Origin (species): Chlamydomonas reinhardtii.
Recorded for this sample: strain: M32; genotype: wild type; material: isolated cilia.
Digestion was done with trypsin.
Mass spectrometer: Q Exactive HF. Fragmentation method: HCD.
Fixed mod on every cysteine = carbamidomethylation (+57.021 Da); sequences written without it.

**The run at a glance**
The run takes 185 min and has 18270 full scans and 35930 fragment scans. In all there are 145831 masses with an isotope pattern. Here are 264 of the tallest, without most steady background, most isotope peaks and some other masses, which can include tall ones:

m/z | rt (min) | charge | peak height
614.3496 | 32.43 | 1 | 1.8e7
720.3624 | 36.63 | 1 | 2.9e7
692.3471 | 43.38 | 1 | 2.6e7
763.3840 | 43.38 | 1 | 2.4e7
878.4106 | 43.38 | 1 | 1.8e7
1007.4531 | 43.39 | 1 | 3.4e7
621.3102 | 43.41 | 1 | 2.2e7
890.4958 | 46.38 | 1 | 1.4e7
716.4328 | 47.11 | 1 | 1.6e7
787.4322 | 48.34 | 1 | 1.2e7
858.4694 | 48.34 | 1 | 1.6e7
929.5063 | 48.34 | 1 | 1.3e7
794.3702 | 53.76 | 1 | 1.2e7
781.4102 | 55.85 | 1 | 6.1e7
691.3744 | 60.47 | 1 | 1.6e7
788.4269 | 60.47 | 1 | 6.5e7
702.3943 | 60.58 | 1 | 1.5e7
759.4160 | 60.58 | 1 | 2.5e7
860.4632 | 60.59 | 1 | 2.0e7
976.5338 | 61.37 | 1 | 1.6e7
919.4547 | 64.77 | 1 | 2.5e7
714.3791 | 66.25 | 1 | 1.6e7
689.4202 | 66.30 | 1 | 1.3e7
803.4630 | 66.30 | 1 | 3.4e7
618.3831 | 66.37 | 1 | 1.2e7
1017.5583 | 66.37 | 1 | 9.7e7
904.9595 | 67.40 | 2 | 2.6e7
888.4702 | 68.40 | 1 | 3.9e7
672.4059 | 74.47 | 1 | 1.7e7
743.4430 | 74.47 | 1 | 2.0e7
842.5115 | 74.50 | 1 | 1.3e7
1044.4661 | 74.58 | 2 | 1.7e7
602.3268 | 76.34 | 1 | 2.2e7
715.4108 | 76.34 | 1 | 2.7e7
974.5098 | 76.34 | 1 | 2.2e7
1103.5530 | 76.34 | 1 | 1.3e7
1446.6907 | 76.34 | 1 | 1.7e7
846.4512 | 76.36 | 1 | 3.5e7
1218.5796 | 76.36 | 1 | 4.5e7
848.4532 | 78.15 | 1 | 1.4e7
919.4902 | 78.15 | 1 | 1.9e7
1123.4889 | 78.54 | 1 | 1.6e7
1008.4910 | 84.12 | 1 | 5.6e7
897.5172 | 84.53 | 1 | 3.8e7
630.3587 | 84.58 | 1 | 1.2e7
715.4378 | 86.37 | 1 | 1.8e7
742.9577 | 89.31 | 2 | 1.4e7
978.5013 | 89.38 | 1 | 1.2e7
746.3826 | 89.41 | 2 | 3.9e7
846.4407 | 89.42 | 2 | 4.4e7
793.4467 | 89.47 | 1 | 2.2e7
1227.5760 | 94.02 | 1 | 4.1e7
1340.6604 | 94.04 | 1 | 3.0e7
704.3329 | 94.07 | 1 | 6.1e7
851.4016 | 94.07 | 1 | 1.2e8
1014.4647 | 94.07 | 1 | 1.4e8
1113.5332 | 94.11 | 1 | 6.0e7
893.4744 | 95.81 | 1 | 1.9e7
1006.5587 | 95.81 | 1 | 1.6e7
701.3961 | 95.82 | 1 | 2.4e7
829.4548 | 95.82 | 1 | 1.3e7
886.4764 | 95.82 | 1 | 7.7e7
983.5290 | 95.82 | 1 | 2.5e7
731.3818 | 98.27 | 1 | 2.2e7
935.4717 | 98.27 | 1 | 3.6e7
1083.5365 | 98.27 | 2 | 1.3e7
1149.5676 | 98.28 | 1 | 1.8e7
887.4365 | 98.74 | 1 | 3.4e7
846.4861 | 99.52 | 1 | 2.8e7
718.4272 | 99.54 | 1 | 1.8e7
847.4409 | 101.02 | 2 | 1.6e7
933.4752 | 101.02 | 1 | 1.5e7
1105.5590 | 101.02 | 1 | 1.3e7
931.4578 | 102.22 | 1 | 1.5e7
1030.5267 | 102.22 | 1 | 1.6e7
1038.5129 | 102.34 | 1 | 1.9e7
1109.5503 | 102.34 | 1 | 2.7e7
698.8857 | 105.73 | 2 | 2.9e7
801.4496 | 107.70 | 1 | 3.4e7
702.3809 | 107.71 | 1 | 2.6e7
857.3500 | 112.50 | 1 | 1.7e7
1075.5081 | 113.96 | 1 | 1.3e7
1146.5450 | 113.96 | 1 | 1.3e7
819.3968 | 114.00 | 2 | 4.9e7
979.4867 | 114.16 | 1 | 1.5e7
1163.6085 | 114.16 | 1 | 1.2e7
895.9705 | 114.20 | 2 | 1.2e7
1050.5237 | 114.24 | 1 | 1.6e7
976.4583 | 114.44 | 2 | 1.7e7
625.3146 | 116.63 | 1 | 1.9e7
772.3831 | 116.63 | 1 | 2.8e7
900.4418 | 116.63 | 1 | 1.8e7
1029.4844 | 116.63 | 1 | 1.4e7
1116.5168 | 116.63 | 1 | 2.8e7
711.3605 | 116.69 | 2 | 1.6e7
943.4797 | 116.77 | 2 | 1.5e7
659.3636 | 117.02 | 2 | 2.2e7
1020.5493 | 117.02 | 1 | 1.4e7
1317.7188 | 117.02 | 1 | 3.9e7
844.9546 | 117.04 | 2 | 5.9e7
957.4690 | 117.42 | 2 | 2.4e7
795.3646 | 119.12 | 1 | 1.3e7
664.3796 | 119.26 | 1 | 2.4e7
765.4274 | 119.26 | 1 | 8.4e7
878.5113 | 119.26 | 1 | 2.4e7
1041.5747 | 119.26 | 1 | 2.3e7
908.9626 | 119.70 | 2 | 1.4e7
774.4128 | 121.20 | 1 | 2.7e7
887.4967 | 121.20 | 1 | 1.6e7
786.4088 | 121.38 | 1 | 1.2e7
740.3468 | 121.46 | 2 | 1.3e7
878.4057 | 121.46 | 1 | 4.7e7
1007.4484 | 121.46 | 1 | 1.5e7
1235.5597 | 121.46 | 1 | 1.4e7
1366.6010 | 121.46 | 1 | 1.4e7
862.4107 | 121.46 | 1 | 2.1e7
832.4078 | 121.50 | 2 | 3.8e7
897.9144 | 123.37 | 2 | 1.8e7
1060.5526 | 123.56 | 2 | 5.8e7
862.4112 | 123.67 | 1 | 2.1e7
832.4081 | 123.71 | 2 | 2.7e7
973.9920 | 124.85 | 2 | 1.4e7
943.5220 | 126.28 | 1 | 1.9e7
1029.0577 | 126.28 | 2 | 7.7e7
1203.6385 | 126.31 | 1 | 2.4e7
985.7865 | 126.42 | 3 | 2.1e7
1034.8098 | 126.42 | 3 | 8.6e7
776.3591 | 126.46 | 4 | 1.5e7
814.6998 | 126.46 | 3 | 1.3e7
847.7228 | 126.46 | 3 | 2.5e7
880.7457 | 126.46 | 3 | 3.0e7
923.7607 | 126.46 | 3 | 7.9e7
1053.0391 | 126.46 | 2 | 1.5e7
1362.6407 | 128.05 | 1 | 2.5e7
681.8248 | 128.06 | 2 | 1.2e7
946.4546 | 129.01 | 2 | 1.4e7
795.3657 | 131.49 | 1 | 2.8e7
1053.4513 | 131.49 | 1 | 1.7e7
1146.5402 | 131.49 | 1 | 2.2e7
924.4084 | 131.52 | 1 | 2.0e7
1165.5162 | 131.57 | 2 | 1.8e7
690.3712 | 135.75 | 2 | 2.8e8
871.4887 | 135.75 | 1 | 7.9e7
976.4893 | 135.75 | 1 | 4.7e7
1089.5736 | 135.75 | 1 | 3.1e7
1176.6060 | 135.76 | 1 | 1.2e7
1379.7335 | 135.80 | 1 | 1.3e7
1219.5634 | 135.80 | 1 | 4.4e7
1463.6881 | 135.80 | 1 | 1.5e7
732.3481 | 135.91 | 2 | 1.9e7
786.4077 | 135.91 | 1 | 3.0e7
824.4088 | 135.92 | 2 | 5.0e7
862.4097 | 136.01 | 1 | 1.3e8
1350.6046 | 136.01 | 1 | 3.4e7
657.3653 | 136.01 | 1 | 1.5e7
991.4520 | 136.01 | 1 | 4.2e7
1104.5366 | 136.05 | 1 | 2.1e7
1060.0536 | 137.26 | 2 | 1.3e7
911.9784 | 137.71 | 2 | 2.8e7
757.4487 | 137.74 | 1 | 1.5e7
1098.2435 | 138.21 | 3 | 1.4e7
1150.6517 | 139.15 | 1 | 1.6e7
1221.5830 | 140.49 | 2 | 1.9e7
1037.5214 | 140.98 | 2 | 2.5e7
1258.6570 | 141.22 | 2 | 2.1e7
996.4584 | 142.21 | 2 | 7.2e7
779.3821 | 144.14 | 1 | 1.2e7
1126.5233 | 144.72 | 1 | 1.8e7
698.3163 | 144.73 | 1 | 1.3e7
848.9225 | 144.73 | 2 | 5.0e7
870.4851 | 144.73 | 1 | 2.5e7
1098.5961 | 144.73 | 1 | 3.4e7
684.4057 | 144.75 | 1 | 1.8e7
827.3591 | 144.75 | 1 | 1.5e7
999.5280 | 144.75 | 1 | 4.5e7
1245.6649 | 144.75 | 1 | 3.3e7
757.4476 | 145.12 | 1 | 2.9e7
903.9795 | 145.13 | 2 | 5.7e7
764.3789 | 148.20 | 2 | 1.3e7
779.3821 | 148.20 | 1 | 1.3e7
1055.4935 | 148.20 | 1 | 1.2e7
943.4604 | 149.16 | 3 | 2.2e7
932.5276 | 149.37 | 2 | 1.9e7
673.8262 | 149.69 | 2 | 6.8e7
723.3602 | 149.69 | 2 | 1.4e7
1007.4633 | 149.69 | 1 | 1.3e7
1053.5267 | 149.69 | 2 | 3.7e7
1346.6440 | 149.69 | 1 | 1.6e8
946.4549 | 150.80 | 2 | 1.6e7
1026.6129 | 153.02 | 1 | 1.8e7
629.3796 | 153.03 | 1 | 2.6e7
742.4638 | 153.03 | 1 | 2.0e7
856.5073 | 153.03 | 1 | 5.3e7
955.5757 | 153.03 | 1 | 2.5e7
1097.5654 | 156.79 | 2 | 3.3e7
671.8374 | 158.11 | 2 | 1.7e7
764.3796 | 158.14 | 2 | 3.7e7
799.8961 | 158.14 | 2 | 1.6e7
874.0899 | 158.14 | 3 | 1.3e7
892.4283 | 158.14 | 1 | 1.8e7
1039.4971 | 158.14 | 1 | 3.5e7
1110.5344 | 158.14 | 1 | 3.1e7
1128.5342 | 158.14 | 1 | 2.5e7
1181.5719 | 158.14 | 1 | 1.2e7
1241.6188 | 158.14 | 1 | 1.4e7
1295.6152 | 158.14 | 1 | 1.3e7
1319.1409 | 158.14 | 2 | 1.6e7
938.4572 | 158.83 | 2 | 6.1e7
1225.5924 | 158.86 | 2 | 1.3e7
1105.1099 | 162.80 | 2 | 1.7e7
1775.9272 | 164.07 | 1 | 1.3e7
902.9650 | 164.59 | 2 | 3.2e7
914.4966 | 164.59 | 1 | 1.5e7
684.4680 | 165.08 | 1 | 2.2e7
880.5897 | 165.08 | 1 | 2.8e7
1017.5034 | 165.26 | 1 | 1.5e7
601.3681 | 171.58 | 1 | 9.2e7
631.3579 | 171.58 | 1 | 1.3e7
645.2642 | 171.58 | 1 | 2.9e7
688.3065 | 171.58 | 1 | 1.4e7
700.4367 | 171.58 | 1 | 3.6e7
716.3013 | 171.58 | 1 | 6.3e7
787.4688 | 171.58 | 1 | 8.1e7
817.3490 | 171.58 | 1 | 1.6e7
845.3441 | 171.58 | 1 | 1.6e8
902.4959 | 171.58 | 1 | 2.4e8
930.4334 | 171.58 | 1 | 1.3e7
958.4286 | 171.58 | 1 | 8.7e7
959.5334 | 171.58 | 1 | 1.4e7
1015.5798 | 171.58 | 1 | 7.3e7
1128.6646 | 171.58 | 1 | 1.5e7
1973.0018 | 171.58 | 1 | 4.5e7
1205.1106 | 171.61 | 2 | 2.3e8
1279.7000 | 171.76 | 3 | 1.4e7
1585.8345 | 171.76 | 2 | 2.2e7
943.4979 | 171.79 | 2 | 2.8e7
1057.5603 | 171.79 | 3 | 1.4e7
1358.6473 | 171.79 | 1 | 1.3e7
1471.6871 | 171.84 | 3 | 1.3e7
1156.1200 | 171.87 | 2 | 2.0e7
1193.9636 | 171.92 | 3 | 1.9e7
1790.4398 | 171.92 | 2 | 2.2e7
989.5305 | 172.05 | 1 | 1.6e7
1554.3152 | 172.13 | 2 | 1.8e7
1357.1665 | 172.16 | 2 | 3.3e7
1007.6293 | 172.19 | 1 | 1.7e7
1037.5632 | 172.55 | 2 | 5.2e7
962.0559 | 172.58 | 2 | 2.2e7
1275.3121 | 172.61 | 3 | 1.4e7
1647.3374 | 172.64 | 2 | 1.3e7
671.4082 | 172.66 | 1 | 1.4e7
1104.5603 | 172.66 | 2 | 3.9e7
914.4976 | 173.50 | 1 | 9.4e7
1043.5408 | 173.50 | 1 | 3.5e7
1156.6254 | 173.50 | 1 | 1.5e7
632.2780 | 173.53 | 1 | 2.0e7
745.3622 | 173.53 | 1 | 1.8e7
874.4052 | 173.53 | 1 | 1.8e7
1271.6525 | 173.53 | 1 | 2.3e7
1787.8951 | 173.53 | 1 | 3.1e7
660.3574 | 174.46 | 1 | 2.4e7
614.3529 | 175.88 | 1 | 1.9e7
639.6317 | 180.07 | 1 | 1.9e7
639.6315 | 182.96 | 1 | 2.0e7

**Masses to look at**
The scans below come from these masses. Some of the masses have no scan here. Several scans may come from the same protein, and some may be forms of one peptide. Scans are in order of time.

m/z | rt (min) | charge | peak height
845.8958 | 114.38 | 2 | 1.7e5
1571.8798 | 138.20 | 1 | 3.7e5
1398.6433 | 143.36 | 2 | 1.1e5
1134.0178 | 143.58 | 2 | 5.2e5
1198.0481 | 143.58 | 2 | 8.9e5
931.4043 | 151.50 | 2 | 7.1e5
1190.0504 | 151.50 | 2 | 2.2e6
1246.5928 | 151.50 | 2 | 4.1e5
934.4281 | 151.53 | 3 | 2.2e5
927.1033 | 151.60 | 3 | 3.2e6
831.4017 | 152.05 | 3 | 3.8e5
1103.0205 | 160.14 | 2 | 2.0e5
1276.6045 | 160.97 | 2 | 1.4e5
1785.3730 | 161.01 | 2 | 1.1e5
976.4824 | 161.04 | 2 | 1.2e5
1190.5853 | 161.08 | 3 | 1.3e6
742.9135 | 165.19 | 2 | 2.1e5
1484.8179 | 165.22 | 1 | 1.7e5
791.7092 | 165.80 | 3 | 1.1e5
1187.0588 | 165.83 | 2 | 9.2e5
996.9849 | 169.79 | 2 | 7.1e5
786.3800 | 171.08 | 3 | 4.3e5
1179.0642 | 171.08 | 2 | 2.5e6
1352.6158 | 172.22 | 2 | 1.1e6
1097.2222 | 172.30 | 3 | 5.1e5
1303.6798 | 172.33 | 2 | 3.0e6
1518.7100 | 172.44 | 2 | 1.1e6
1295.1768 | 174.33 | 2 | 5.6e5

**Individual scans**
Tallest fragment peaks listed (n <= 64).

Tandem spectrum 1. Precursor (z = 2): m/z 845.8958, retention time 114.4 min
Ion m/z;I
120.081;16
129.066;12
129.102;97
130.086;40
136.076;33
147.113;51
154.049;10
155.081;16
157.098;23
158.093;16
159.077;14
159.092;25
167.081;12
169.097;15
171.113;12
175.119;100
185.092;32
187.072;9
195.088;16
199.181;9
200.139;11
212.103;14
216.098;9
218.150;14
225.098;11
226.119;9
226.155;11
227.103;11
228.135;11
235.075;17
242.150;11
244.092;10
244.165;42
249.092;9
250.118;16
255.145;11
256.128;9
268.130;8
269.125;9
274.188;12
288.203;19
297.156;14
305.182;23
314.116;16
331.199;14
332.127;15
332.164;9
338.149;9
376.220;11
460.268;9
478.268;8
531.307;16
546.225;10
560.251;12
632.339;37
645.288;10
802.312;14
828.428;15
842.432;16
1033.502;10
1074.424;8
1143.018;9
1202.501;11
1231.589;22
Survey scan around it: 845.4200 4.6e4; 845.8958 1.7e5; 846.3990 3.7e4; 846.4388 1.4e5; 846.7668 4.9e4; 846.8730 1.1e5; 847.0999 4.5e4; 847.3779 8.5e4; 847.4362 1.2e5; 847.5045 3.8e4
Assignment: AGASCVHFEDQLASAK [near certain]
From: isocitrate lyase (CHLRE_06g282800v5, A8J244)
Peak labels:
- 147.11: y1
- 218.15: y2
- 305.18: y3
- 376.22: y4
- 129.07: b2
- 1074.42: b10
- 1202.50: b11
- 129.10: y1-H2O
- 130.09: y1-NH3
- 200.14: y2-H2O
- 269.13: b4-H2O
- 120.08: Imm-F

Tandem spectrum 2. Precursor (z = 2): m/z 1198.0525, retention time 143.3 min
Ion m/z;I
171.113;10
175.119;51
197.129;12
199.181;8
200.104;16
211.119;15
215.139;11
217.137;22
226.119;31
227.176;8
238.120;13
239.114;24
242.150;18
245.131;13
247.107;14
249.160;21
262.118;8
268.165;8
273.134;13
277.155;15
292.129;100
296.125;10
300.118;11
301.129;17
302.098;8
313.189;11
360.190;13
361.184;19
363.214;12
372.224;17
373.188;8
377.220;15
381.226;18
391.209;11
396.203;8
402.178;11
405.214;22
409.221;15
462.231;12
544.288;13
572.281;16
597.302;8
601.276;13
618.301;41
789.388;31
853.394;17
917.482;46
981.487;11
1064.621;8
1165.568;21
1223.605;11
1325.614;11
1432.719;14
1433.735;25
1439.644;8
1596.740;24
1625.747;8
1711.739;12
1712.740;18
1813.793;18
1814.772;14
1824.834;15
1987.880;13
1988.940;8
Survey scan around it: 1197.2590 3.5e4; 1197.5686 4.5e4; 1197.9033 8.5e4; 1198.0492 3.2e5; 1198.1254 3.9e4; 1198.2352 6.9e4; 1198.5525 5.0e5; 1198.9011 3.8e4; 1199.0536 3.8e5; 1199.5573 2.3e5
Assignment: GAYLLTSDADEYDKPFM(+15.99)TGER [very likely]
From: isocitrate lyase (CHLRE_06g282800v5, A8J244)
Peak labels:
- 175.12: y1
- 361.18: y3
- 462.23: y4
- 853.39: y7
- 981.49: y8
- 292.13: b3
- 405.21: b4
- 789.39: y7-CH4SO
- 917.48: y8-CH4SO
- 1439.64: y12-CH4SO
- 1712.74: y15-CH4SO
- 1813.79: y16-CH4SO
- 377.22: a4
- 302.10: internal-DAD

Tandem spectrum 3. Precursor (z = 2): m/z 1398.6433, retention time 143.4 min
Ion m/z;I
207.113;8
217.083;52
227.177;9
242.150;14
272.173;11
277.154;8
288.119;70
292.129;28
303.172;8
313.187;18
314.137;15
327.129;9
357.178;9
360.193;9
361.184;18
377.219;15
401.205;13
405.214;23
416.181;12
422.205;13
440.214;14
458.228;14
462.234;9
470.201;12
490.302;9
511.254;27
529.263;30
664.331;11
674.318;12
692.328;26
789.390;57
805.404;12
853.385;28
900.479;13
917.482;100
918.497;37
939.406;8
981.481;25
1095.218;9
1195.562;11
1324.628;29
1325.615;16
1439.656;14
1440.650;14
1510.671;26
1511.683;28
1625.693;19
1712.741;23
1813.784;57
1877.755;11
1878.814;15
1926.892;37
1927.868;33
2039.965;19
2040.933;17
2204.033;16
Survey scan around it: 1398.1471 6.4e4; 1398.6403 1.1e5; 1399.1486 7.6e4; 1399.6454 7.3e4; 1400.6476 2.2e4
Assignment: TDALGAYLLTSDADEYDKPFM(+15.99)TGER at M+1 [near certain]
From: isocitrate lyase (CHLRE_06g282800v5, A8J244)
Peak labels:
- 361.18: y3
- 462.23: y4
- 853.39: y7
- 981.48: y8
- 1877.76: y16
- 939.41: y16^2
- 217.08: b2
- 288.12: b3
- 401.21: b4
- 458.23: b5
- 529.26: b6
- 692.33: b7
- 805.40: b8
- 918.50: b9
- 2039.97: b19
- 789.39: y7-CH4SO
- 917.48: y8-CH4SO
- 1324.63: y11-CH4SO
- 1439.66: y12-CH4SO
- 1712.74: y15-CH4SO
- 1813.78: y16-CH4SO
- 440.21: b5-H2O
- 511.25: b6-H2O
- 674.32: b7-H2O
- 900.48: b9-H2O
- 664.33: a7
- 242.15: internal-ALG
- 292.13: internal-GAY
- 313.19: internal-ALGA
- 357.18: internal-DALG
- 405.21: internal-LGAY
- 1440.65: y12-CH4SO iso1

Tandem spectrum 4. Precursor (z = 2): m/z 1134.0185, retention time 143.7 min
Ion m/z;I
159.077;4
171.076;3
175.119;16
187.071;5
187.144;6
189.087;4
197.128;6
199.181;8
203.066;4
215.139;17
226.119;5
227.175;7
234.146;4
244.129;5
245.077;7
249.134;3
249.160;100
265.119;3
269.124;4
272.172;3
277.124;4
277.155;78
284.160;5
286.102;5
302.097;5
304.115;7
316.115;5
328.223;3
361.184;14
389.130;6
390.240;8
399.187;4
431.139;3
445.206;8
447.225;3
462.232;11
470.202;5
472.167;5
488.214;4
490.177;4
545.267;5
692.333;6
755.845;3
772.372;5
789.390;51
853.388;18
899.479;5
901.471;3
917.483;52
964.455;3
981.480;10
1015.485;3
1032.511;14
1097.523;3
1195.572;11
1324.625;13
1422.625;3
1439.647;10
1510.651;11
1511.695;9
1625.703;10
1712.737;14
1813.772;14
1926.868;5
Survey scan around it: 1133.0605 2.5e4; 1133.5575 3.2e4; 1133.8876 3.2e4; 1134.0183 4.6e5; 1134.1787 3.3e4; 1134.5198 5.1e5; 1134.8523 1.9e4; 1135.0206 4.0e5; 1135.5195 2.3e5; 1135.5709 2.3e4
Relative to scan 2, the neutral mass is about 128.07 Da lighter. The two peak together, so the shorter may have broken off the longer in the ion source. The peaks in common include that scan's y1, y3, y4, y7 and y8.
Assignment: YLLTSDADEYDKPFM(+15.99)TGER [very likely]
From: isocitrate lyase (CHLRE_06g282800v5, A8J244)
Peak labels:
- 175.12: y1
- 361.18: y3
- 462.23: y4
- 853.39: y7
- 981.48: y8
- 277.16: b2
- 390.24: b3
- 1511.70: b13
- 445.21: y4-NH3
- 545.27: y5-CH4SO
- 692.33: y6-CH4SO
- 789.39: y7-CH4SO
- 917.48: y8-CH4SO
- 964.46: y8-NH3
- 1032.51: y9-CH4SO
- 1195.57: y10-CH4SO
- 1324.63: y11-CH4SO
- 1439.65: y12-CH4SO
- 1625.70: y14-CH4SO
- 1712.74: y15-CH4SO
- 1926.87: y17-CH4SO
- 249.16: a2
- 159.08: internal-TG
- 171.08: internal-TS-H2O
- 187.07: internal-DA
- 187.14: internal-LT-CO
- 189.09: internal-TS
- 197.13: internal-LT-H2O
- 199.18: internal-LL-CO
- 203.07: internal-SD
- 215.14: internal-LT
- 227.18: internal-LL
- 244.13: internal-DK
- 245.08: internal-DE
- 286.10: internal-TSD-H2O
- 302.10: internal-DAD
- 304.12: internal-TSD
- 316.12: internal-ADE
- 328.22: internal-LLT
- 389.13: internal-SDAD
- 431.14: internal-DADE

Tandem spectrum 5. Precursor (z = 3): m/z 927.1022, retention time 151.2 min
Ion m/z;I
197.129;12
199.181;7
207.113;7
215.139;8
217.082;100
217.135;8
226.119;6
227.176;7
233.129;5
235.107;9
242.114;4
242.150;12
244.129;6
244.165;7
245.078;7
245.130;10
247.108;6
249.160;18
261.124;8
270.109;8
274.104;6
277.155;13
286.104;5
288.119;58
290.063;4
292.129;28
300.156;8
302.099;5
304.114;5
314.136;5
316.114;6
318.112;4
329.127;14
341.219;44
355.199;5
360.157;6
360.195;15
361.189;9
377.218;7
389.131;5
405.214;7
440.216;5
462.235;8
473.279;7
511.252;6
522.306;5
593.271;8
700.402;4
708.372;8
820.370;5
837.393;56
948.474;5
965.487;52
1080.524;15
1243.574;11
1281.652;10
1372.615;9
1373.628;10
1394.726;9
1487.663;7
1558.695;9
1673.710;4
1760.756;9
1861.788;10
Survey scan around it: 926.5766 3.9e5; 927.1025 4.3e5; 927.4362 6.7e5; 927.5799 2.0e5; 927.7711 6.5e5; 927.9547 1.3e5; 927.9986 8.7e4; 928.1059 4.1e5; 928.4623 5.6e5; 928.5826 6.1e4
Assignment: TDALGAYLLTSDADEYDKPFMTGER [near certain]
From: isocitrate lyase (CHLRE_06g282800v5, A8J244)
Peak labels:
- 361.19: y3
- 462.24: y4
- 593.27: y5
- 837.39: y7
- 965.49: y8
- 1080.52: y9
- 1243.57: y10
- 1372.62: y11
- 1487.66: y12
- 1558.70: y13
- 1673.71: y14
- 1760.76: y15
- 1861.79: y16
- 217.08: b2
- 288.12: b3
- 820.37: y7-NH3
- 948.47: y8-NH3
- 270.11: b3-H2O
- 440.22: b5-H2O
- 511.25: b6-H2O
- 197.13: internal-LT-H2O
- 199.18: internal-LL-CO
- 207.11: internal-AY-CO
- 215.14: internal-LT
- 217.14: internal-PF-CO
- 227.18: internal-LL
- 235.11: internal-AY
- 242.15: internal-ALG
- 244.13: internal-DK
- 245.08: internal-DE
- 245.13: internal-PF
- 249.16: internal-YL-CO
- 274.10: internal-SDA
- 277.16: internal-YL
- 286.10: internal-TSD-H2O
- 292.13: internal-GAY
- 300.16: internal-DAL
- 302.10: internal-DAD
- 304.11: internal-TSD
- 316.11: internal-ADE
- 389.13: internal-SDAD
- 405.21: internal-LGAY
- 1373.63: y11 iso1

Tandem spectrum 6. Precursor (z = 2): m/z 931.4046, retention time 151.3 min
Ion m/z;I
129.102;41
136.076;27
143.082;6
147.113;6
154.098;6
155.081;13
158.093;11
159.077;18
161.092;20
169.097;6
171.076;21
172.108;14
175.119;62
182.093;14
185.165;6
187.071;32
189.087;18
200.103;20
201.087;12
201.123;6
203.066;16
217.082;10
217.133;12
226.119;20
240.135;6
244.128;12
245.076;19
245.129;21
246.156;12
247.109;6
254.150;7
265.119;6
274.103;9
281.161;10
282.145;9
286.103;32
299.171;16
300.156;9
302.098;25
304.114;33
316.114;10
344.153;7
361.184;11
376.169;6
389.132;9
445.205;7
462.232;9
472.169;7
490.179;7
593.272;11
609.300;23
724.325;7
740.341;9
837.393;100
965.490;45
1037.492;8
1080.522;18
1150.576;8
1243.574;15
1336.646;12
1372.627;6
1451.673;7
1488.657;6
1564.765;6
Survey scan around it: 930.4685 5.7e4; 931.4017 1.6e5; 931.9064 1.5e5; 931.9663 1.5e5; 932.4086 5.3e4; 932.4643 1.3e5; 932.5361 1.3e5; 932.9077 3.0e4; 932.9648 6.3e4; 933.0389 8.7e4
Relative to scan 5, this peptide measures about 917.49 Da lighter. Recurring here: that scan's y3, y4, y5, y7, y8, y9, y10 and y11.
Assignment: TSDADEYDKPFMTGER [near certain]
From: isocitrate lyase (CHLRE_06g282800v5, A8J244)
Peak labels:
- 175.12: y1
- 361.18: y3
- 462.23: y4
- 593.27: y5
- 740.34: y6
- 837.39: y7
- 965.49: y8
- 1080.52: y9
- 1243.57: y10
- 1372.63: y11
- 189.09: b2
- 304.11: b3
- 490.18: b5
- 158.09: y1-NH3
- 344.15: y3-NH3
- 445.21: y4-NH3
- 171.08: b2-H2O
- 286.10: b3-H2O
- 472.17: b5-H2O
- 161.09: a2
- 159.08: internal-TG
- 187.07: internal-DA
- 203.07: internal-SD
- 217.08: internal-DE-CO
- 217.13: internal-PF-CO
- 244.13: internal-DK
- 245.08: internal-DE
- 245.13: internal-PF
- 274.10: internal-SDA
- 302.10: internal-DAD
- 316.11: internal-ADE
- 376.17: internal-PFM
- 389.13: internal-SDAD
- 136.08: Imm-Y

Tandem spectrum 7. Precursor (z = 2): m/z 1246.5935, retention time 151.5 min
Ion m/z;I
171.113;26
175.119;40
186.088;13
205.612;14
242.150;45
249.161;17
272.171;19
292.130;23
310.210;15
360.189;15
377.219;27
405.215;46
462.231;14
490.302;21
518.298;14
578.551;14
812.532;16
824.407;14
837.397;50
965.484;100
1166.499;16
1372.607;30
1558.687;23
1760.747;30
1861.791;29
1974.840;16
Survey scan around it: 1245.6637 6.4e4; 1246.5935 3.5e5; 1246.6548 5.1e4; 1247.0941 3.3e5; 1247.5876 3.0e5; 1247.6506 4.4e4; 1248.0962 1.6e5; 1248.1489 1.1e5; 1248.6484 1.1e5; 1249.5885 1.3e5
Relative to scan 5, this peptide measures about 287.11 Da lighter. Shared peaks include that scan's y4, y7, y8, y11, y13, y15 and y16.
Assignment: LGAYLLTSDADEYDKPFMTGER [near certain]
From: isocitrate lyase (CHLRE_06g282800v5, A8J244)
Peak labels:
- 175.12: y1
- 462.23: y4
- 837.40: y7
- 965.48: y8
- 1372.61: y11
- 1558.69: y13
- 1760.75: y15
- 1861.79: y16
- 171.11: b2
- 242.15: b3
- 405.22: b4
- 518.30: b5
- 377.22: a4
- 490.30: a5
- 292.13: internal-GAY

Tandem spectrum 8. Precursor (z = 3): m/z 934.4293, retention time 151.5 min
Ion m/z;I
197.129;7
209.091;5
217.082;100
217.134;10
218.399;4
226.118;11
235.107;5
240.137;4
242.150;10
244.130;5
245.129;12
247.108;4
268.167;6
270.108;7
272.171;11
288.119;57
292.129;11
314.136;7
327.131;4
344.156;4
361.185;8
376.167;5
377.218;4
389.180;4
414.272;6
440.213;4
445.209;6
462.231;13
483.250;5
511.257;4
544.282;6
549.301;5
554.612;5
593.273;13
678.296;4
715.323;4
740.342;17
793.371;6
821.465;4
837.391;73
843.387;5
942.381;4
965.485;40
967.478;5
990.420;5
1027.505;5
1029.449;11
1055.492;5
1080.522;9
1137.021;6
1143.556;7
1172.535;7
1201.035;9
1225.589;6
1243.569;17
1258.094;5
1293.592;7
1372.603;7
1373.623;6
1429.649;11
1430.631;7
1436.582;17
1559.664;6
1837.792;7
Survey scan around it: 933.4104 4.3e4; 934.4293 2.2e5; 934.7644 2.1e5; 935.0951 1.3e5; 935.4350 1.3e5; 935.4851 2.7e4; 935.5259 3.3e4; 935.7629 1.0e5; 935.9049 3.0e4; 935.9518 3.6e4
Relative to scan 5, the neutral mass is about 21.98 Da heavier. Recurring here: that scan's b3, y3, y4, y5, y7, y8, y9 and y11.
Assignment: TDALGAYLLTSDADEYDKPFMTGER plus a sodium ion in place of a proton (+21.982 Da), site not determined [very likely]
From: isocitrate lyase (CHLRE_06g282800v5, A8J244)
Peak labels:
- 361.19: y3
- 462.23: y4
- 593.27: y5
- 740.34: y6
- 837.39: y7
- 965.49: y8
- 483.25: y8^2
- 1080.52: y9
- 1372.60: y11
- 942.38: y16^2
- 1055.49: y18^2
- 1137.02: y19^2
- 1172.54: y20^2
- 1201.04: y21^2
- 217.08: b2
- 288.12: b3
- 1243.57: b12
- 1429.65: b14
- 344.16: y3-NH3
- 445.21: y4-NH3
- 678.30: y11-NH3^2
- 990.42: y17-NH3^2
- 270.11: b3-H2O
- 440.21: b5-H2O
- 511.26: b6-H2O
- 1225.59: b12-H2O
- 217.13: internal-PF-CO
- 235.11: internal-AY
- 242.15: internal-ALG
- 244.13: internal-DK
- 245.13: internal-PF
- 292.13: internal-GAY
- 376.17: internal-PFM

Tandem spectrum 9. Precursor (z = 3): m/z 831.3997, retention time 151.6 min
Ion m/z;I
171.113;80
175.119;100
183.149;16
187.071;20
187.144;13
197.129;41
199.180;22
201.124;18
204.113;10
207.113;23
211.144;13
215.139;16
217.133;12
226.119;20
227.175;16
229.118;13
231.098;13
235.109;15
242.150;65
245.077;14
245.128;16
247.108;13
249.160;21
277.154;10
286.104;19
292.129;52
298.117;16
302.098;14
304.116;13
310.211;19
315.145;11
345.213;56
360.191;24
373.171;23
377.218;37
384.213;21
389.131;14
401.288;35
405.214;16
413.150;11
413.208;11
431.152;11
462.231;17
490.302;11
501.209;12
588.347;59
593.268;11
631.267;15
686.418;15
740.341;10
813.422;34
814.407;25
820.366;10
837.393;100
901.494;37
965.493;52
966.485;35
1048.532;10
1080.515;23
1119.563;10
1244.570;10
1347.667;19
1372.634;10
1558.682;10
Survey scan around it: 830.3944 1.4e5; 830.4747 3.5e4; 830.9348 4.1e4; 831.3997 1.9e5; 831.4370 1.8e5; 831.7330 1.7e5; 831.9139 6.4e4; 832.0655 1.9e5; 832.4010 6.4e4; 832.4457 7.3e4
Same neutral mass as scan 7, in a different charge state and at about the same time. Recurring here: scan 7's b2, b3, b4, y1, y4, y7, y8 and y13.
Assignment: LGAYLLTSDADEYDKPFMTGER [near certain]
From: isocitrate lyase (CHLRE_06g282800v5, A8J244)
Peak labels:
- 175.12: y1
- 462.23: y4
- 593.27: y5
- 740.34: y6
- 837.39: y7
- 965.49: y8
- 1080.52: y9
- 1558.68: y13
- 171.11: b2
- 242.15: b3
- 405.21: b4
- 820.37: y7-NH3
- 377.22: a4
- 286.10: internal-TSD-H2O
- 292.13: internal-GAY
- 302.10: internal-DAD
- 304.12: internal-TSD
- 389.13: internal-SDAD

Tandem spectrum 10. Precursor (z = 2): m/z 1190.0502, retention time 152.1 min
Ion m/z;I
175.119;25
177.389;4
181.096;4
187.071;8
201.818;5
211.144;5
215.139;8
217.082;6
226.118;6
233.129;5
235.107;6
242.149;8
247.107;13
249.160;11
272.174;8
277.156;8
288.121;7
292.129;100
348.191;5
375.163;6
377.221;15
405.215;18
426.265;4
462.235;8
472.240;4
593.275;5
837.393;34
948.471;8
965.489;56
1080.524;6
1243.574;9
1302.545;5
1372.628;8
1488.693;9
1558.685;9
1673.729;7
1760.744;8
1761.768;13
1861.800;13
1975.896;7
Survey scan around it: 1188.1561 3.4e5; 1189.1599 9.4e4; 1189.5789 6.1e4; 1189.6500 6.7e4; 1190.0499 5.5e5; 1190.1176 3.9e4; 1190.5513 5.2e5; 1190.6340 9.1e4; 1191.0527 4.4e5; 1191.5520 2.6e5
Relative to scan 2, the neutral mass is about 16.00 Da lighter. Recurring here: scan 2's b3, b4, y1 and y4. Shifted by that mass: scan 2's y7 to 837.39, y8 to 965.49.
Assignment: GAYLLTSDADEYDKPFMTGER [near certain]
From: isocitrate lyase (CHLRE_06g282800v5, A8J244)
Peak labels:
- 175.12: y1
- 462.24: y4
- 593.28: y5
- 837.39: y7
- 965.49: y8
- 1080.52: y9
- 1243.57: y10
- 1372.63: y11
- 1558.69: y13
- 1673.73: y14
- 1760.74: y15
- 1861.80: y16
- 292.13: b3
- 405.22: b4
- 948.47: y8-NH3
- 377.22: a4
- 187.07: internal-DA
- 215.14: internal-LT
- 235.11: internal-AY
- 249.16: internal-YL-CO
- 277.16: internal-YL
- 288.12: internal-TGE
- 348.19: internal-AYL

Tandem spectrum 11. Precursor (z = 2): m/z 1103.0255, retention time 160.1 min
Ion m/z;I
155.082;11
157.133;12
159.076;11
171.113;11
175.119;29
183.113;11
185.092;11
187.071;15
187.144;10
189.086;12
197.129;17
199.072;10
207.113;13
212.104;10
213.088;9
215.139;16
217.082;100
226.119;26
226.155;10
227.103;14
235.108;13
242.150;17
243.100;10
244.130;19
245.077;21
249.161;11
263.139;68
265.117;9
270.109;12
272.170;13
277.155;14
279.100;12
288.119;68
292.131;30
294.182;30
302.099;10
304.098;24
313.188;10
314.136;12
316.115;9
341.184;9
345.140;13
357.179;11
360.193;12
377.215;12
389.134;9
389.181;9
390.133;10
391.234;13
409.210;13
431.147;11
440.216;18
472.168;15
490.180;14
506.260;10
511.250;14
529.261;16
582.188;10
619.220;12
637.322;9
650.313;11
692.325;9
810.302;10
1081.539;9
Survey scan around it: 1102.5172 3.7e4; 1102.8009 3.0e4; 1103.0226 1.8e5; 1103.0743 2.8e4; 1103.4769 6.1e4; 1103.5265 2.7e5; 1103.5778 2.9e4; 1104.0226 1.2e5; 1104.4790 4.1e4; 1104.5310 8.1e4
Compared with scan 5, this peptide measures about 574.25 Da lighter. The peaks in common include that scan's b2 and b3. Shifted by that mass: scan 5's y7 to 263.14 (y2 here), y8 to 391.23 (y3 here).
Assignment: TDALGAYLLTSDADEYDKPF [very likely]
From: isocitrate lyase (CHLRE_06g282800v5, A8J244)
Peak labels:
- 263.14: y2
- 391.23: y3
- 506.26: y4
- 217.08: b2
- 288.12: b3
- 529.26: b6
- 692.33: b7
- 199.07: b2-H2O
- 270.11: b3-H2O
- 440.22: b5-H2O
- 511.25: b6-H2O
- 189.09: a2
- 242.15: internal-ALG
- 292.13: internal-GAY
- 302.10: internal-DAD
- 313.19: internal-ALGA
- 316.12: internal-ADE
- 341.18: internal-DKP
- 357.18: internal-DALG

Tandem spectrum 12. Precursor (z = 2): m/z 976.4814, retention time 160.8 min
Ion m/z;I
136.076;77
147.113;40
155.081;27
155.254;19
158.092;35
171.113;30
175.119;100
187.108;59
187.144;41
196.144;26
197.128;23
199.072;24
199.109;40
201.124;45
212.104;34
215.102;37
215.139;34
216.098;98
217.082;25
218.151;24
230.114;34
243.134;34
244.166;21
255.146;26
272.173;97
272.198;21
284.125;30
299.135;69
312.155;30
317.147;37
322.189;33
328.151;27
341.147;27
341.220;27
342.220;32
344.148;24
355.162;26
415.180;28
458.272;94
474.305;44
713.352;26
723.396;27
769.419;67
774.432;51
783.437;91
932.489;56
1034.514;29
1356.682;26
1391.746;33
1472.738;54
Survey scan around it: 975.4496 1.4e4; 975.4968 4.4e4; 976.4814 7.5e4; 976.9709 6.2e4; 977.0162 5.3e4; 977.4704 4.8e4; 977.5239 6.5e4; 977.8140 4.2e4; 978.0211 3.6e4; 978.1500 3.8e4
Assignment: SQTYPDQSLYPVDSVPR [near certain]
From: isocitrate lyase (CHLRE_06g282800v5, A8J244)
Peak labels:
- 175.12: y1
- 272.17: y2
- 458.27: y4
- 769.42: y7
- 932.49: y8
- 1472.74: y13
- 216.10: b2
- 317.15: b3
- 158.09: y1-NH3
- 255.15: y2-NH3
- 199.07: b2-NH3
- 299.14: b3-H2O
- 187.11: internal-SV
- 197.13: internal-PV
- 201.12: internal-SL
- 212.10: internal-QT-H2O
- 215.10: internal-VD
- 230.11: internal-QT
- 312.16: internal-PVD
- 341.15: internal-PDQ
- 136.08: Imm-Y

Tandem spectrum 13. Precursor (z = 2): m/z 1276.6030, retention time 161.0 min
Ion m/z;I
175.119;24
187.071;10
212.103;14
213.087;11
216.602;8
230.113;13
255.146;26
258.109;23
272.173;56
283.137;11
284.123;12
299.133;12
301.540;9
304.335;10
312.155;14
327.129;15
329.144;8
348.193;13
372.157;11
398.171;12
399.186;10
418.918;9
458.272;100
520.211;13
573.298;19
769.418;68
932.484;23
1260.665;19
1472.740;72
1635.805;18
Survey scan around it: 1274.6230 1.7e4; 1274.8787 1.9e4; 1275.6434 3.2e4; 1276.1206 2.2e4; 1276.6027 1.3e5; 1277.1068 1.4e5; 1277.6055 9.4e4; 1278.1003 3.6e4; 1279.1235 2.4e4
Against scan 12, this peptide measures about 600.24 Da heavier. Recurring here: scan 12's y1, y2, y4, y7, y8 and y13.
Assignment: AADANSASQTYPDQSLYPVDSVPR [very likely]
From: isocitrate lyase (CHLRE_06g282800v5, A8J244)
Peak labels:
- 175.12: y1
- 272.17: y2
- 458.27: y4
- 573.30: y5
- 769.42: y7
- 932.48: y8
- 1260.67: y11
- 1472.74: y13
- 1635.81: y14
- 258.11: b3
- 329.14: b4
- 255.15: y2-NH3
- 230.11: a3
- 187.07: internal-AD
- 213.09: internal-PD
- 312.16: internal-PVD
- 399.19: internal-PVDS

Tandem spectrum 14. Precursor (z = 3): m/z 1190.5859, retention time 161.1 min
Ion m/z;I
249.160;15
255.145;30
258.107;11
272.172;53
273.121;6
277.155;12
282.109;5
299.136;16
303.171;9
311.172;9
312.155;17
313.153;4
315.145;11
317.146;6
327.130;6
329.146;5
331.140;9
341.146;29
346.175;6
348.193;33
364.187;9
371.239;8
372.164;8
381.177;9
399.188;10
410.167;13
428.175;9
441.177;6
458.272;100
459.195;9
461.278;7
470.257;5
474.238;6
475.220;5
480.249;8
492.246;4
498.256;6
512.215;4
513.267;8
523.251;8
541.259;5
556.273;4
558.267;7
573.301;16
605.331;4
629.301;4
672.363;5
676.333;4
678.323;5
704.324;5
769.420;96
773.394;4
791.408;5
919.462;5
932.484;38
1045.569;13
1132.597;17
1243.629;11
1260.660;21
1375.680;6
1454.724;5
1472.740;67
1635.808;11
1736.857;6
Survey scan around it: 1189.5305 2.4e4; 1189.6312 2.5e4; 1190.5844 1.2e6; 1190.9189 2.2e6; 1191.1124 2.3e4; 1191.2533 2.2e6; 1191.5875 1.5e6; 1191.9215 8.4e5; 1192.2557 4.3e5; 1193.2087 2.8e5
Relative to scan 13, the neutral mass is about 1017.54 Da heavier. Recurring here: that scan's y2, y4, y5, y7, y8, y11, y13 and y14.
Assignment: AIYLSGWQVAADANSASQTYPDQSLYPVDSVPR [near certain]
From: isocitrate lyase (CHLRE_06g282800v5, A8J244)
Peak labels:
- 272.17: y2
- 371.24: y3
- 458.27: y4
- 573.30: y5
- 672.36: y6
- 769.42: y7
- 932.48: y8
- 1045.57: y9
- 1132.60: y10
- 1260.66: y11
- 1375.68: y12
- 1472.74: y13
- 1635.81: y14
- 1736.86: y15
- 348.19: b3
- 461.28: b4
- 605.33: b6
- 791.41: b7
- 919.46: b8
- 255.15: y2-NH3
- 556.27: y5-NH3
- 1243.63: y11-NH3
- 1454.72: y13-H2O
- 773.39: b7-H2O
- 249.16: internal-IY-CO
- 258.11: internal-AAD
- 273.12: internal-ANS
- 277.16: internal-IY
- 299.14: internal-SQT-H2O
- 312.16: internal-PVD
- 315.15: internal-WQ
- 317.15: internal-SQT
- 329.15: internal-AADA
- 331.14: internal-SGW
- 341.15: internal-PDQ
- 346.18: internal-YLS-H2O
- 364.19: internal-YLS
- 372.16: internal-GWQ
- 399.19: internal-PVDS
- 428.18: internal-PDQS
- 475.22: internal-YPVD
- 492.25: internal-QSLY
- 498.26: internal-PVDSV
- 541.26: internal-PDQSL
- 704.32: internal-PDQSLY

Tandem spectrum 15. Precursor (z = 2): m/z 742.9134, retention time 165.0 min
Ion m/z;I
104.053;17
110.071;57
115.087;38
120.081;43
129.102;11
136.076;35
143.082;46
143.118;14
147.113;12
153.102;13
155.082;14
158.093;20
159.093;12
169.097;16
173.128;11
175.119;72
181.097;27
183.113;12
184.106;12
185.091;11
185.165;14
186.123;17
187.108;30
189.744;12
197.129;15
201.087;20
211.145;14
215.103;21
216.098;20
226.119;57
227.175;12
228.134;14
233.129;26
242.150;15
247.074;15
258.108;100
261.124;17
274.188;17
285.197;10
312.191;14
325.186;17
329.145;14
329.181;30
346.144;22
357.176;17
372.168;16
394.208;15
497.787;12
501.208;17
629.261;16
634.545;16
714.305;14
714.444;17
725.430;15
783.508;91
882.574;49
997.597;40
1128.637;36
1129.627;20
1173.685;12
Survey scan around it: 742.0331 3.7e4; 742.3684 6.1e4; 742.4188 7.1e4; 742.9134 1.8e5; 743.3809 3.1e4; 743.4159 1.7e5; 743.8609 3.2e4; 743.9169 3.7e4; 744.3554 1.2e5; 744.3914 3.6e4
Assignment: AADVMDVPTLIIAR [near certain]
From: isocitrate lyase (CHLRE_06g282800v5, A8J244)
Peak labels:
- 175.12: y1
- 783.51: y7
- 882.57: y8
- 997.60: y9
- 1128.64: y10
- 143.08: b2
- 258.11: b3
- 357.18: b4
- 158.09: y1-NH3
- 115.09: a2
- 329.18: a4
- 312.19: internal-PTL
- 346.14: internal-DVM
- 104.05: Imm-M

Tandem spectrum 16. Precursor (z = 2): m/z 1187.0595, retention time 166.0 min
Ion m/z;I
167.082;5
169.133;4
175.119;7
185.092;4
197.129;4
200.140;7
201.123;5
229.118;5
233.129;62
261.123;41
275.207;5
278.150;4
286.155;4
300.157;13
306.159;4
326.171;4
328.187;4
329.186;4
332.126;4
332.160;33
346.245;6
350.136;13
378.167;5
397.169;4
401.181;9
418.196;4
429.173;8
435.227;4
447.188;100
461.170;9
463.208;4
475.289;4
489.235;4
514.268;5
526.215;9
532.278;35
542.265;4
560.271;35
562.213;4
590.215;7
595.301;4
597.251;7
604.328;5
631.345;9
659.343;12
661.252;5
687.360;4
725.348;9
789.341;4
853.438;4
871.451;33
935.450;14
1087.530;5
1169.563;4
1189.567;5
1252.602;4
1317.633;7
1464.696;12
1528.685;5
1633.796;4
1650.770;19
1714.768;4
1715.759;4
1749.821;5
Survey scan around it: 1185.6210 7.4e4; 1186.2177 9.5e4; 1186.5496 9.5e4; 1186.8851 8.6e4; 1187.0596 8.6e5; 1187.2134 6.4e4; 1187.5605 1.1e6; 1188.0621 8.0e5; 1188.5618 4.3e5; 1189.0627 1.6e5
Assignment: PYADLVWFETSEPSM(+15.99)EEAKK [near certain]
From: isocitrate lyase (CHLRE_06g282800v5, A8J244)
Peak labels:
- 275.21: y2
- 346.25: y3
- 475.29: y4
- 604.33: y5
- 935.45: y8
- 1528.69: y13
- 1714.77: y14
- 261.12: b2
- 332.16: b3
- 447.19: b4
- 560.27: b5
- 659.34: b6
- 871.45: y8-CH4SO
- 1087.53: y10-CH4SO
- 1650.77: y14-CH4SO
- 1749.82: y15-CH4SO
- 429.17: b4-H2O
- 542.27: b5-H2O
- 233.13: a2
- 532.28: a5
- 631.35: a6
- 167.08: internal-PS-H2O
- 185.09: internal-PS
- 200.14: internal-AK
- 201.12: internal-DL-CO
- 229.12: internal-DL
- 286.16: internal-VW
- 300.16: internal-ADL
- 328.19: internal-DLV
- 332.13: internal-PSM(+15.99)
- 350.14: internal-YAD
- 378.17: internal-FET
- 461.17: internal-EPSM(+15.99)
- 514.27: internal-DLVW
- 590.22: internal-PSM(+15.99)EE
- 661.25: internal-PSM(+15.99)EEA
- 1715.76: y14 iso1

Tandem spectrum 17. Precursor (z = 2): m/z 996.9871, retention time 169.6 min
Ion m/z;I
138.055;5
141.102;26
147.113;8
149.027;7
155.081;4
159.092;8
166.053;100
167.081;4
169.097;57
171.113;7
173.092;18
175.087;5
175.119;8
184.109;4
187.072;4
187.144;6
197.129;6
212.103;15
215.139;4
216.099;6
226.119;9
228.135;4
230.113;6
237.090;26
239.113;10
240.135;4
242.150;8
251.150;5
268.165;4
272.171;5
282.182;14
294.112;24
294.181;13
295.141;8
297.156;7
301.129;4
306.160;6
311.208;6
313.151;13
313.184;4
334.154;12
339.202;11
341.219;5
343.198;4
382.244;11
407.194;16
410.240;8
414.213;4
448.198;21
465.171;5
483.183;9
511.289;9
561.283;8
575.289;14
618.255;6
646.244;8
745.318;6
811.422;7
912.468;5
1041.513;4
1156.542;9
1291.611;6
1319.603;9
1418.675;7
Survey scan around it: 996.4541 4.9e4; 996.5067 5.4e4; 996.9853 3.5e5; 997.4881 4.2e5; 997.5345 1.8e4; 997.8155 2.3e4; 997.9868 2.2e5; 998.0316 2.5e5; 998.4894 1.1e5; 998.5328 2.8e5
Assignment: FWNLLHTEDYVPALGAM(+15.99) [near certain]
From: isocitrate lyase (CHLRE_06g282800v5, A8J244)
Peak labels:
- 166.05: y1
- 237.09: y2
- 294.11: y3
- 407.19: y4
- 575.29: y6
- 334.15: b2
- 448.20: b3
- 561.28: b4
- 811.42: b6
- 912.47: b7
- 1041.51: b8
- 1156.54: b9
- 1319.60: b10
- 1418.68: b11
- 173.09: y2-CH4SO
- 230.11: y3-CH4SO
- 343.20: y4-CH4SO
- 511.29: y6-CH4SO
- 306.16: a2
- 1291.61: a10
- 141.10: internal-PA-CO
- 169.10: internal-PA
- 171.11: internal-LG
- 197.13: internal-VP
- 228.14: internal-NL
- 239.11: internal-HT
- 242.15: internal-ALG
- 251.15: internal-LH
- 268.17: internal-VPA
- 282.18: internal-PAL
- 301.13: internal-WN
- 313.18: internal-ALGA
- 339.20: internal-PALG
- 341.22: internal-NLL
- 410.24: internal-PALGA
- 414.21: internal-WNL
- 483.18: internal-HTED
- 159.09: Imm-W

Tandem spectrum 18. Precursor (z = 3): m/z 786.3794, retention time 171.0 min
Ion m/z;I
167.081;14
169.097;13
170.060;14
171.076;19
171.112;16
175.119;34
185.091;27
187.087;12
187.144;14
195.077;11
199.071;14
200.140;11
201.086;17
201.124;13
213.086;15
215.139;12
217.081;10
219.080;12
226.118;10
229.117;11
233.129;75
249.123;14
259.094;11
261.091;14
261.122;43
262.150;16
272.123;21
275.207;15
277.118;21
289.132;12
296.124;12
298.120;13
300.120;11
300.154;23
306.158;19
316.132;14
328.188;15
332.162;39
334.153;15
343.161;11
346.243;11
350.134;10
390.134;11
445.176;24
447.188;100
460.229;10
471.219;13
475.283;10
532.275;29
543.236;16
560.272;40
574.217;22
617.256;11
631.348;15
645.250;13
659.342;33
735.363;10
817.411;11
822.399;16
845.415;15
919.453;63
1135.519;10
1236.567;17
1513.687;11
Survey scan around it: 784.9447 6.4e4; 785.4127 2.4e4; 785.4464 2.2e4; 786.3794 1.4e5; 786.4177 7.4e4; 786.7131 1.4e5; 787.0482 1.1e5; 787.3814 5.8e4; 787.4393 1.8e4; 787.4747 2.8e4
Relative to scan 16, the neutral mass is about 15.99 Da lighter. Shared peaks include scan 16's b2, b3, b4, b5, b6, y2, y3 and y4. Shifted by that mass: scan 16's y8 to 919.45.
Assignment: PYADLVWFETSEPSMEEAKK [near certain]
From: isocitrate lyase (CHLRE_06g282800v5, A8J244)
Peak labels:
- 275.21: y2
- 346.24: y3
- 475.28: y4
- 735.36: y6
- 822.40: y7
- 919.45: y8
- 460.23: y8^2
- 1135.52: y10
- 1236.57: y11
- 261.12: b2
- 332.16: b3
- 447.19: b4
- 560.27: b5
- 659.34: b6
- 845.42: b7
- 233.13: a2
- 532.28: a5
- 167.08: internal-PS-H2O
- 185.09: internal-PS
- 199.07: internal-SE-H2O
- 200.14: internal-AK
- 201.09: internal-EA
- 201.12: internal-DL-CO
- 217.08: internal-SE
- 219.08: internal-SM
- 229.12: internal-DL
- 249.12: internal-FE-CO
- 259.09: internal-EE
- 261.09: internal-ME
- 277.12: internal-FE
- 298.12: internal-PSM-H2O
- 300.15: internal-ADL
- 306.16: internal-WF-CO
- 316.13: internal-PSM
- 328.19: internal-DLV
- 334.15: internal-WF
- 350.13: internal-YAD
- 390.13: internal-MEE
- 445.18: internal-EPSM
- 574.22: internal-PSMEE
- 645.25: internal-PSMEEA

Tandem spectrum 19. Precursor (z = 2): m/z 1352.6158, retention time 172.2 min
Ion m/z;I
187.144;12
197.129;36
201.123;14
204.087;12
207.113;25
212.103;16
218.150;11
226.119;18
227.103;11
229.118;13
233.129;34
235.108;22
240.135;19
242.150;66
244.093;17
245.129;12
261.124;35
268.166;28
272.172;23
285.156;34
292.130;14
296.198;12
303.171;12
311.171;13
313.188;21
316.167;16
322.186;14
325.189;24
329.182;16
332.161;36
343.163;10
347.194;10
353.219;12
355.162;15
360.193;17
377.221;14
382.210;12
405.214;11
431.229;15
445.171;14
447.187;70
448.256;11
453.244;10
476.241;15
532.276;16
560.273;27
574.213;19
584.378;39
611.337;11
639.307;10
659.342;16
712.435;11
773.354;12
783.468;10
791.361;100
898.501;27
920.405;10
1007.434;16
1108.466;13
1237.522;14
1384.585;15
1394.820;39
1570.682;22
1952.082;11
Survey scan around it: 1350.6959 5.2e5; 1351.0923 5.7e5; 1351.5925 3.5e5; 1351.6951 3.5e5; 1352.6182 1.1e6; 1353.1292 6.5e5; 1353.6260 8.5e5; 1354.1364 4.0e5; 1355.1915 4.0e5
Assignment: GLAYAPYADLVWFETSEPSMEEAK [very likely]
From: isocitrate lyase (CHLRE_06g282800v5, A8J244)
Peak labels:
- 218.15: y2
- 347.19: y3
- 476.24: y4
- 791.36: y7
- 920.41: y8
- 1007.43: y9
- 1108.47: y10
- 1237.52: y11
- 1384.59: y12
- 1570.68: y13
- 242.15: b3
- 405.21: b4
- 201.12: y2-NH3
- 329.18: y3-H2O
- 773.35: y7-H2O
- 377.22: a4
- 332.16: internal-YAP
- 447.19: internal-PYAD
- 560.27: internal-PYADL
- 659.34: internal-PYADLV

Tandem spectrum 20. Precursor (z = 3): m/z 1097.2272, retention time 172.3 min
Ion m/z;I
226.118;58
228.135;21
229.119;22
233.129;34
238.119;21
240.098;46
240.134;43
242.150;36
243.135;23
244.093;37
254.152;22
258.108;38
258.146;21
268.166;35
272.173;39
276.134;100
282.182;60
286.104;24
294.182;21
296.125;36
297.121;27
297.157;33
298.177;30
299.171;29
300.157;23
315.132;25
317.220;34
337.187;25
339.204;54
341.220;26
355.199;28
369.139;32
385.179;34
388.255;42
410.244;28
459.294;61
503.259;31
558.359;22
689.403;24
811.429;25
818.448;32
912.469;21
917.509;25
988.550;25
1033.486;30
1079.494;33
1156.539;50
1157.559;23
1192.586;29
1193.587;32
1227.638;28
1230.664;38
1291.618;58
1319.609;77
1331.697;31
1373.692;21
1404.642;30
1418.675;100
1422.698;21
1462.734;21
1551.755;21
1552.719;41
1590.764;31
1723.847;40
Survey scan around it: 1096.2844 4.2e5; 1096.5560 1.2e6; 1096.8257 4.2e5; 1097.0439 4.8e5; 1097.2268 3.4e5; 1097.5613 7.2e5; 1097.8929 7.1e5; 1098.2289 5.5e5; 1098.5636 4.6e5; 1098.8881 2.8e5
Against scan 17, the neutral mass is about 1296.70 Da heavier. The peaks in common include scan 17's b6, b7, b9, b10 and b11. Shifted by that mass: that scan's y1 to 1462.73 (y15 here).
Assignment: FWNLLHTEDYVPALGAMTGGQAVEMVAAGLK [near certain]
From: isocitrate lyase (CHLRE_06g282800v5, A8J244)
Peak labels:
- 317.22: y3
- 388.26: y4
- 459.29: y5
- 558.36: y6
- 689.40: y7
- 818.45: y8
- 917.51: y9
- 988.55: y10
- 1230.66: y13
- 1331.70: y14
- 1462.73: y15
- 811.43: b6
- 912.47: b7
- 1156.54: b9
- 1319.61: b10
- 1418.68: b11
- 1291.62: a10
- 242.15: internal-ALG
- 268.17: internal-VPA
- 282.18: internal-PAL
- 299.17: internal-QAV
- 300.16: internal-AVE
- 339.20: internal-PALG
- 341.22: internal-NLL

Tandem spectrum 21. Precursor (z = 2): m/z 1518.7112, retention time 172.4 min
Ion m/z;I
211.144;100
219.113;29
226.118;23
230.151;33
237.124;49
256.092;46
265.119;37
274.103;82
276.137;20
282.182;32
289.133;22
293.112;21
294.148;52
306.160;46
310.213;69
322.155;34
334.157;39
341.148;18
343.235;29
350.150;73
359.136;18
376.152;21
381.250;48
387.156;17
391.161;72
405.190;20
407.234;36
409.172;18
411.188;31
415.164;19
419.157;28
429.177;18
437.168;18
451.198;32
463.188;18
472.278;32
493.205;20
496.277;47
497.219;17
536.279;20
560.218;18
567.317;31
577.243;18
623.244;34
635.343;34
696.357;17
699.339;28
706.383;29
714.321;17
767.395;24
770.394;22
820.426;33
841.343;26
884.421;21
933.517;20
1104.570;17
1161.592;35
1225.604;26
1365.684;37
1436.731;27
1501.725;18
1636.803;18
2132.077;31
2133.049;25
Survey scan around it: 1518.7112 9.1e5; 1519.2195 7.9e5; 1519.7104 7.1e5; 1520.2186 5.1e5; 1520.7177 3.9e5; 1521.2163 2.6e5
Assignment: GDTYWFAPIVADAEAGFGGNLNAYELM(+15.99)K [very likely]
From: isocitrate lyase (CHLRE_06g282800v5, A8J244)
Peak labels:
- 294.15: y2
- 407.23: y3
- 536.28: y4
- 699.34: y5
- 884.42: y7
- 1225.60: y11
- 274.10: b3
- 437.17: b4
- 623.24: b5
- 841.34: b7
- 230.15: y2-CH4SO
- 276.14: y2-H2O
- 343.24: y3-CH4SO
- 472.28: y4-CH4SO
- 635.34: y5-CH4SO
- 820.43: y7-CH4SO
- 1104.57: y10-CH4SO
- 1161.59: y11-CH4SO
- 1365.68: y13-CH4SO
- 1636.80: y16-CH4SO
- 2132.08: y21-CH4SO
- 256.09: b3-H2O
- 419.16: b4-H2O
- 409.17: a4
- 282.18: internal-API
- 310.21: internal-PIV
- 381.25: internal-APIV
- 405.19: internal-WFA
- 451.20: internal-TYW
- 496.28: internal-PIVAD
- 497.22: internal-YWF
- 567.32: internal-PIVADA

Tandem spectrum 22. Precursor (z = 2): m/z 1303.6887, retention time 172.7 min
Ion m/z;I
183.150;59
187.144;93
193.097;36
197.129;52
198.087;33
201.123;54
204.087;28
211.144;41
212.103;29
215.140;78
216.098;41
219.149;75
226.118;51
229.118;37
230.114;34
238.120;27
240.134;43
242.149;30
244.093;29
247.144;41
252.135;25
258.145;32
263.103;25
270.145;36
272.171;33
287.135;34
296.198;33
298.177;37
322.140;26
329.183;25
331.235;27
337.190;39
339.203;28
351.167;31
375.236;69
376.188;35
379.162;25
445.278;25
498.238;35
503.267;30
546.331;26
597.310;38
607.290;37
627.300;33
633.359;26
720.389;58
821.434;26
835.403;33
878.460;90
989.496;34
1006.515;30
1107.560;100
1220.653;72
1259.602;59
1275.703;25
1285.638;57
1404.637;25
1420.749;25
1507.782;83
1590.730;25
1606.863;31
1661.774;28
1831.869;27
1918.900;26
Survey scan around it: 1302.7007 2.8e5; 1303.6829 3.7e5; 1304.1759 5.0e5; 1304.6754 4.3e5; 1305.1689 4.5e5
Assignment: FVGTGYFDLVSTVITQGTSSTNALK [very likely]
From: isocitrate lyase (CHLRE_06g282800v5, A8J244)
Peak labels:
- 331.24: y3
- 445.28: y4
- 546.33: y5
- 633.36: y6
- 720.39: y7
- 821.43: y8
- 878.46: y9
- 1006.52: y10
- 1107.56: y11
- 1220.65: y12
- 1420.75: y14
- 1507.78: y15
- 1606.86: y16
- 247.14: b2
- 989.50: y10-NH3
- 607.29: b6-H2O
- 219.15: a2
- 198.09: internal-GTG-H2O
- 216.10: internal-GTG
- 240.13: internal-VGT-H2O
- 258.15: internal-VGT
- 287.14: internal-TQG
- 322.14: internal-TGY
- 376.19: internal-FDL
- 379.16: internal-GTGY

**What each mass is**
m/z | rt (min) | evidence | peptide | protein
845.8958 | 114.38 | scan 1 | AGASCVHFEDQLASAK | isocitrate lyase (A8J244)
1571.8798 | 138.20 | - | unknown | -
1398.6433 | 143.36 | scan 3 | TDALGAYLLTSDADEYDKPFM(+15.99)TGER at M+1 | isocitrate lyase (A8J244)
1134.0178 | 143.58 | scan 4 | YLLTSDADEYDKPFM(+15.99)TGER | isocitrate lyase (A8J244)
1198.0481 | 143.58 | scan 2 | GAYLLTSDADEYDKPFM(+15.99)TGER | isocitrate lyase (A8J244)
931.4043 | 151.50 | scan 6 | TSDADEYDKPFMTGER | isocitrate lyase (A8J244)
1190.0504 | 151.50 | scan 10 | GAYLLTSDADEYDKPFMTGER | isocitrate lyase (A8J244)
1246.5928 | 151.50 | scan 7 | LGAYLLTSDADEYDKPFMTGER | isocitrate lyase (A8J244)
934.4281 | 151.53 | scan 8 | TDALGAYLLTSDADEYDKPFMTGER + a sodium ion in place of a proton (+21.982 Da) (site open) | isocitrate lyase (A8J244)
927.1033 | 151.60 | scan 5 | TDALGAYLLTSDADEYDKPFMTGER | isocitrate lyase (A8J244)
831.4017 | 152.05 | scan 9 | LGAYLLTSDADEYDKPFMTGER | isocitrate lyase (A8J244)
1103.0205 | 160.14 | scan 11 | TDALGAYLLTSDADEYDKPF | isocitrate lyase (A8J244)
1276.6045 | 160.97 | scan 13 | AADANSASQTYPDQSLYPVDSVPR | isocitrate lyase (A8J244)
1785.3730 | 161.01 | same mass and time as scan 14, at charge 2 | AIYLSGWQVAADANSASQTYPDQSLYPVDSVPR | isocitrate lyase (A8J244)
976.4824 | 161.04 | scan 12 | SQTYPDQSLYPVDSVPR | isocitrate lyase (A8J244)
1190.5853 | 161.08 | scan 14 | AIYLSGWQVAADANSASQTYPDQSLYPVDSVPR | isocitrate lyase (A8J244)
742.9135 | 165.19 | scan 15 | AADVMDVPTLIIAR | isocitrate lyase (A8J244)
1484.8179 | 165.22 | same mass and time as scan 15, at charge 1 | AADVMDVPTLIIAR | isocitrate lyase (A8J244)
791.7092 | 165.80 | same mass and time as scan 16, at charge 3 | PYADLVWFETSEPSM(+15.99)EEAKK | isocitrate lyase (A8J244)
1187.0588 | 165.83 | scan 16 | PYADLVWFETSEPSM(+15.99)EEAKK | isocitrate lyase (A8J244)
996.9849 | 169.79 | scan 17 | FWNLLHTEDYVPALGAM(+15.99) | isocitrate lyase (A8J244)
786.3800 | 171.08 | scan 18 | PYADLVWFETSEPSMEEAKK | isocitrate lyase (A8J244)
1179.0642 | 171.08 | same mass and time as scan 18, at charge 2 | PYADLVWFETSEPSMEEAKK | isocitrate lyase (A8J244)
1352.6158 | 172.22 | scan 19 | GLAYAPYADLVWFETSEPSMEEAK | isocitrate lyase (A8J244)
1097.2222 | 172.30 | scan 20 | FWNLLHTEDYVPALGAMTGGQAVEMVAAGLK | isocitrate lyase (A8J244)
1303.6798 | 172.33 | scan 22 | FVGTGYFDLVSTVITQGTSSTNALK | isocitrate lyase (A8J244)
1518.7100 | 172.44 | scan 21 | GDTYWFAPIVADAEAGFGGNLNAYELM(+15.99)K | isocitrate lyase (A8J244)
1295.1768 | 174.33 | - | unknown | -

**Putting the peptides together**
- Scans 1, 2, 3, 4, 5, 6, 7, 8, 9, 10, 11, 12, 13, 14, 15, 16, 17, 18, 19, 20, 21 and 22: 17 peptides of isocitrate lyase (CHLRE_06g282800v5, A8J244). These scans cover residues 44-107, 129-156, 161-176, 202-240, 259-283 and 383-407 of its 417 residues.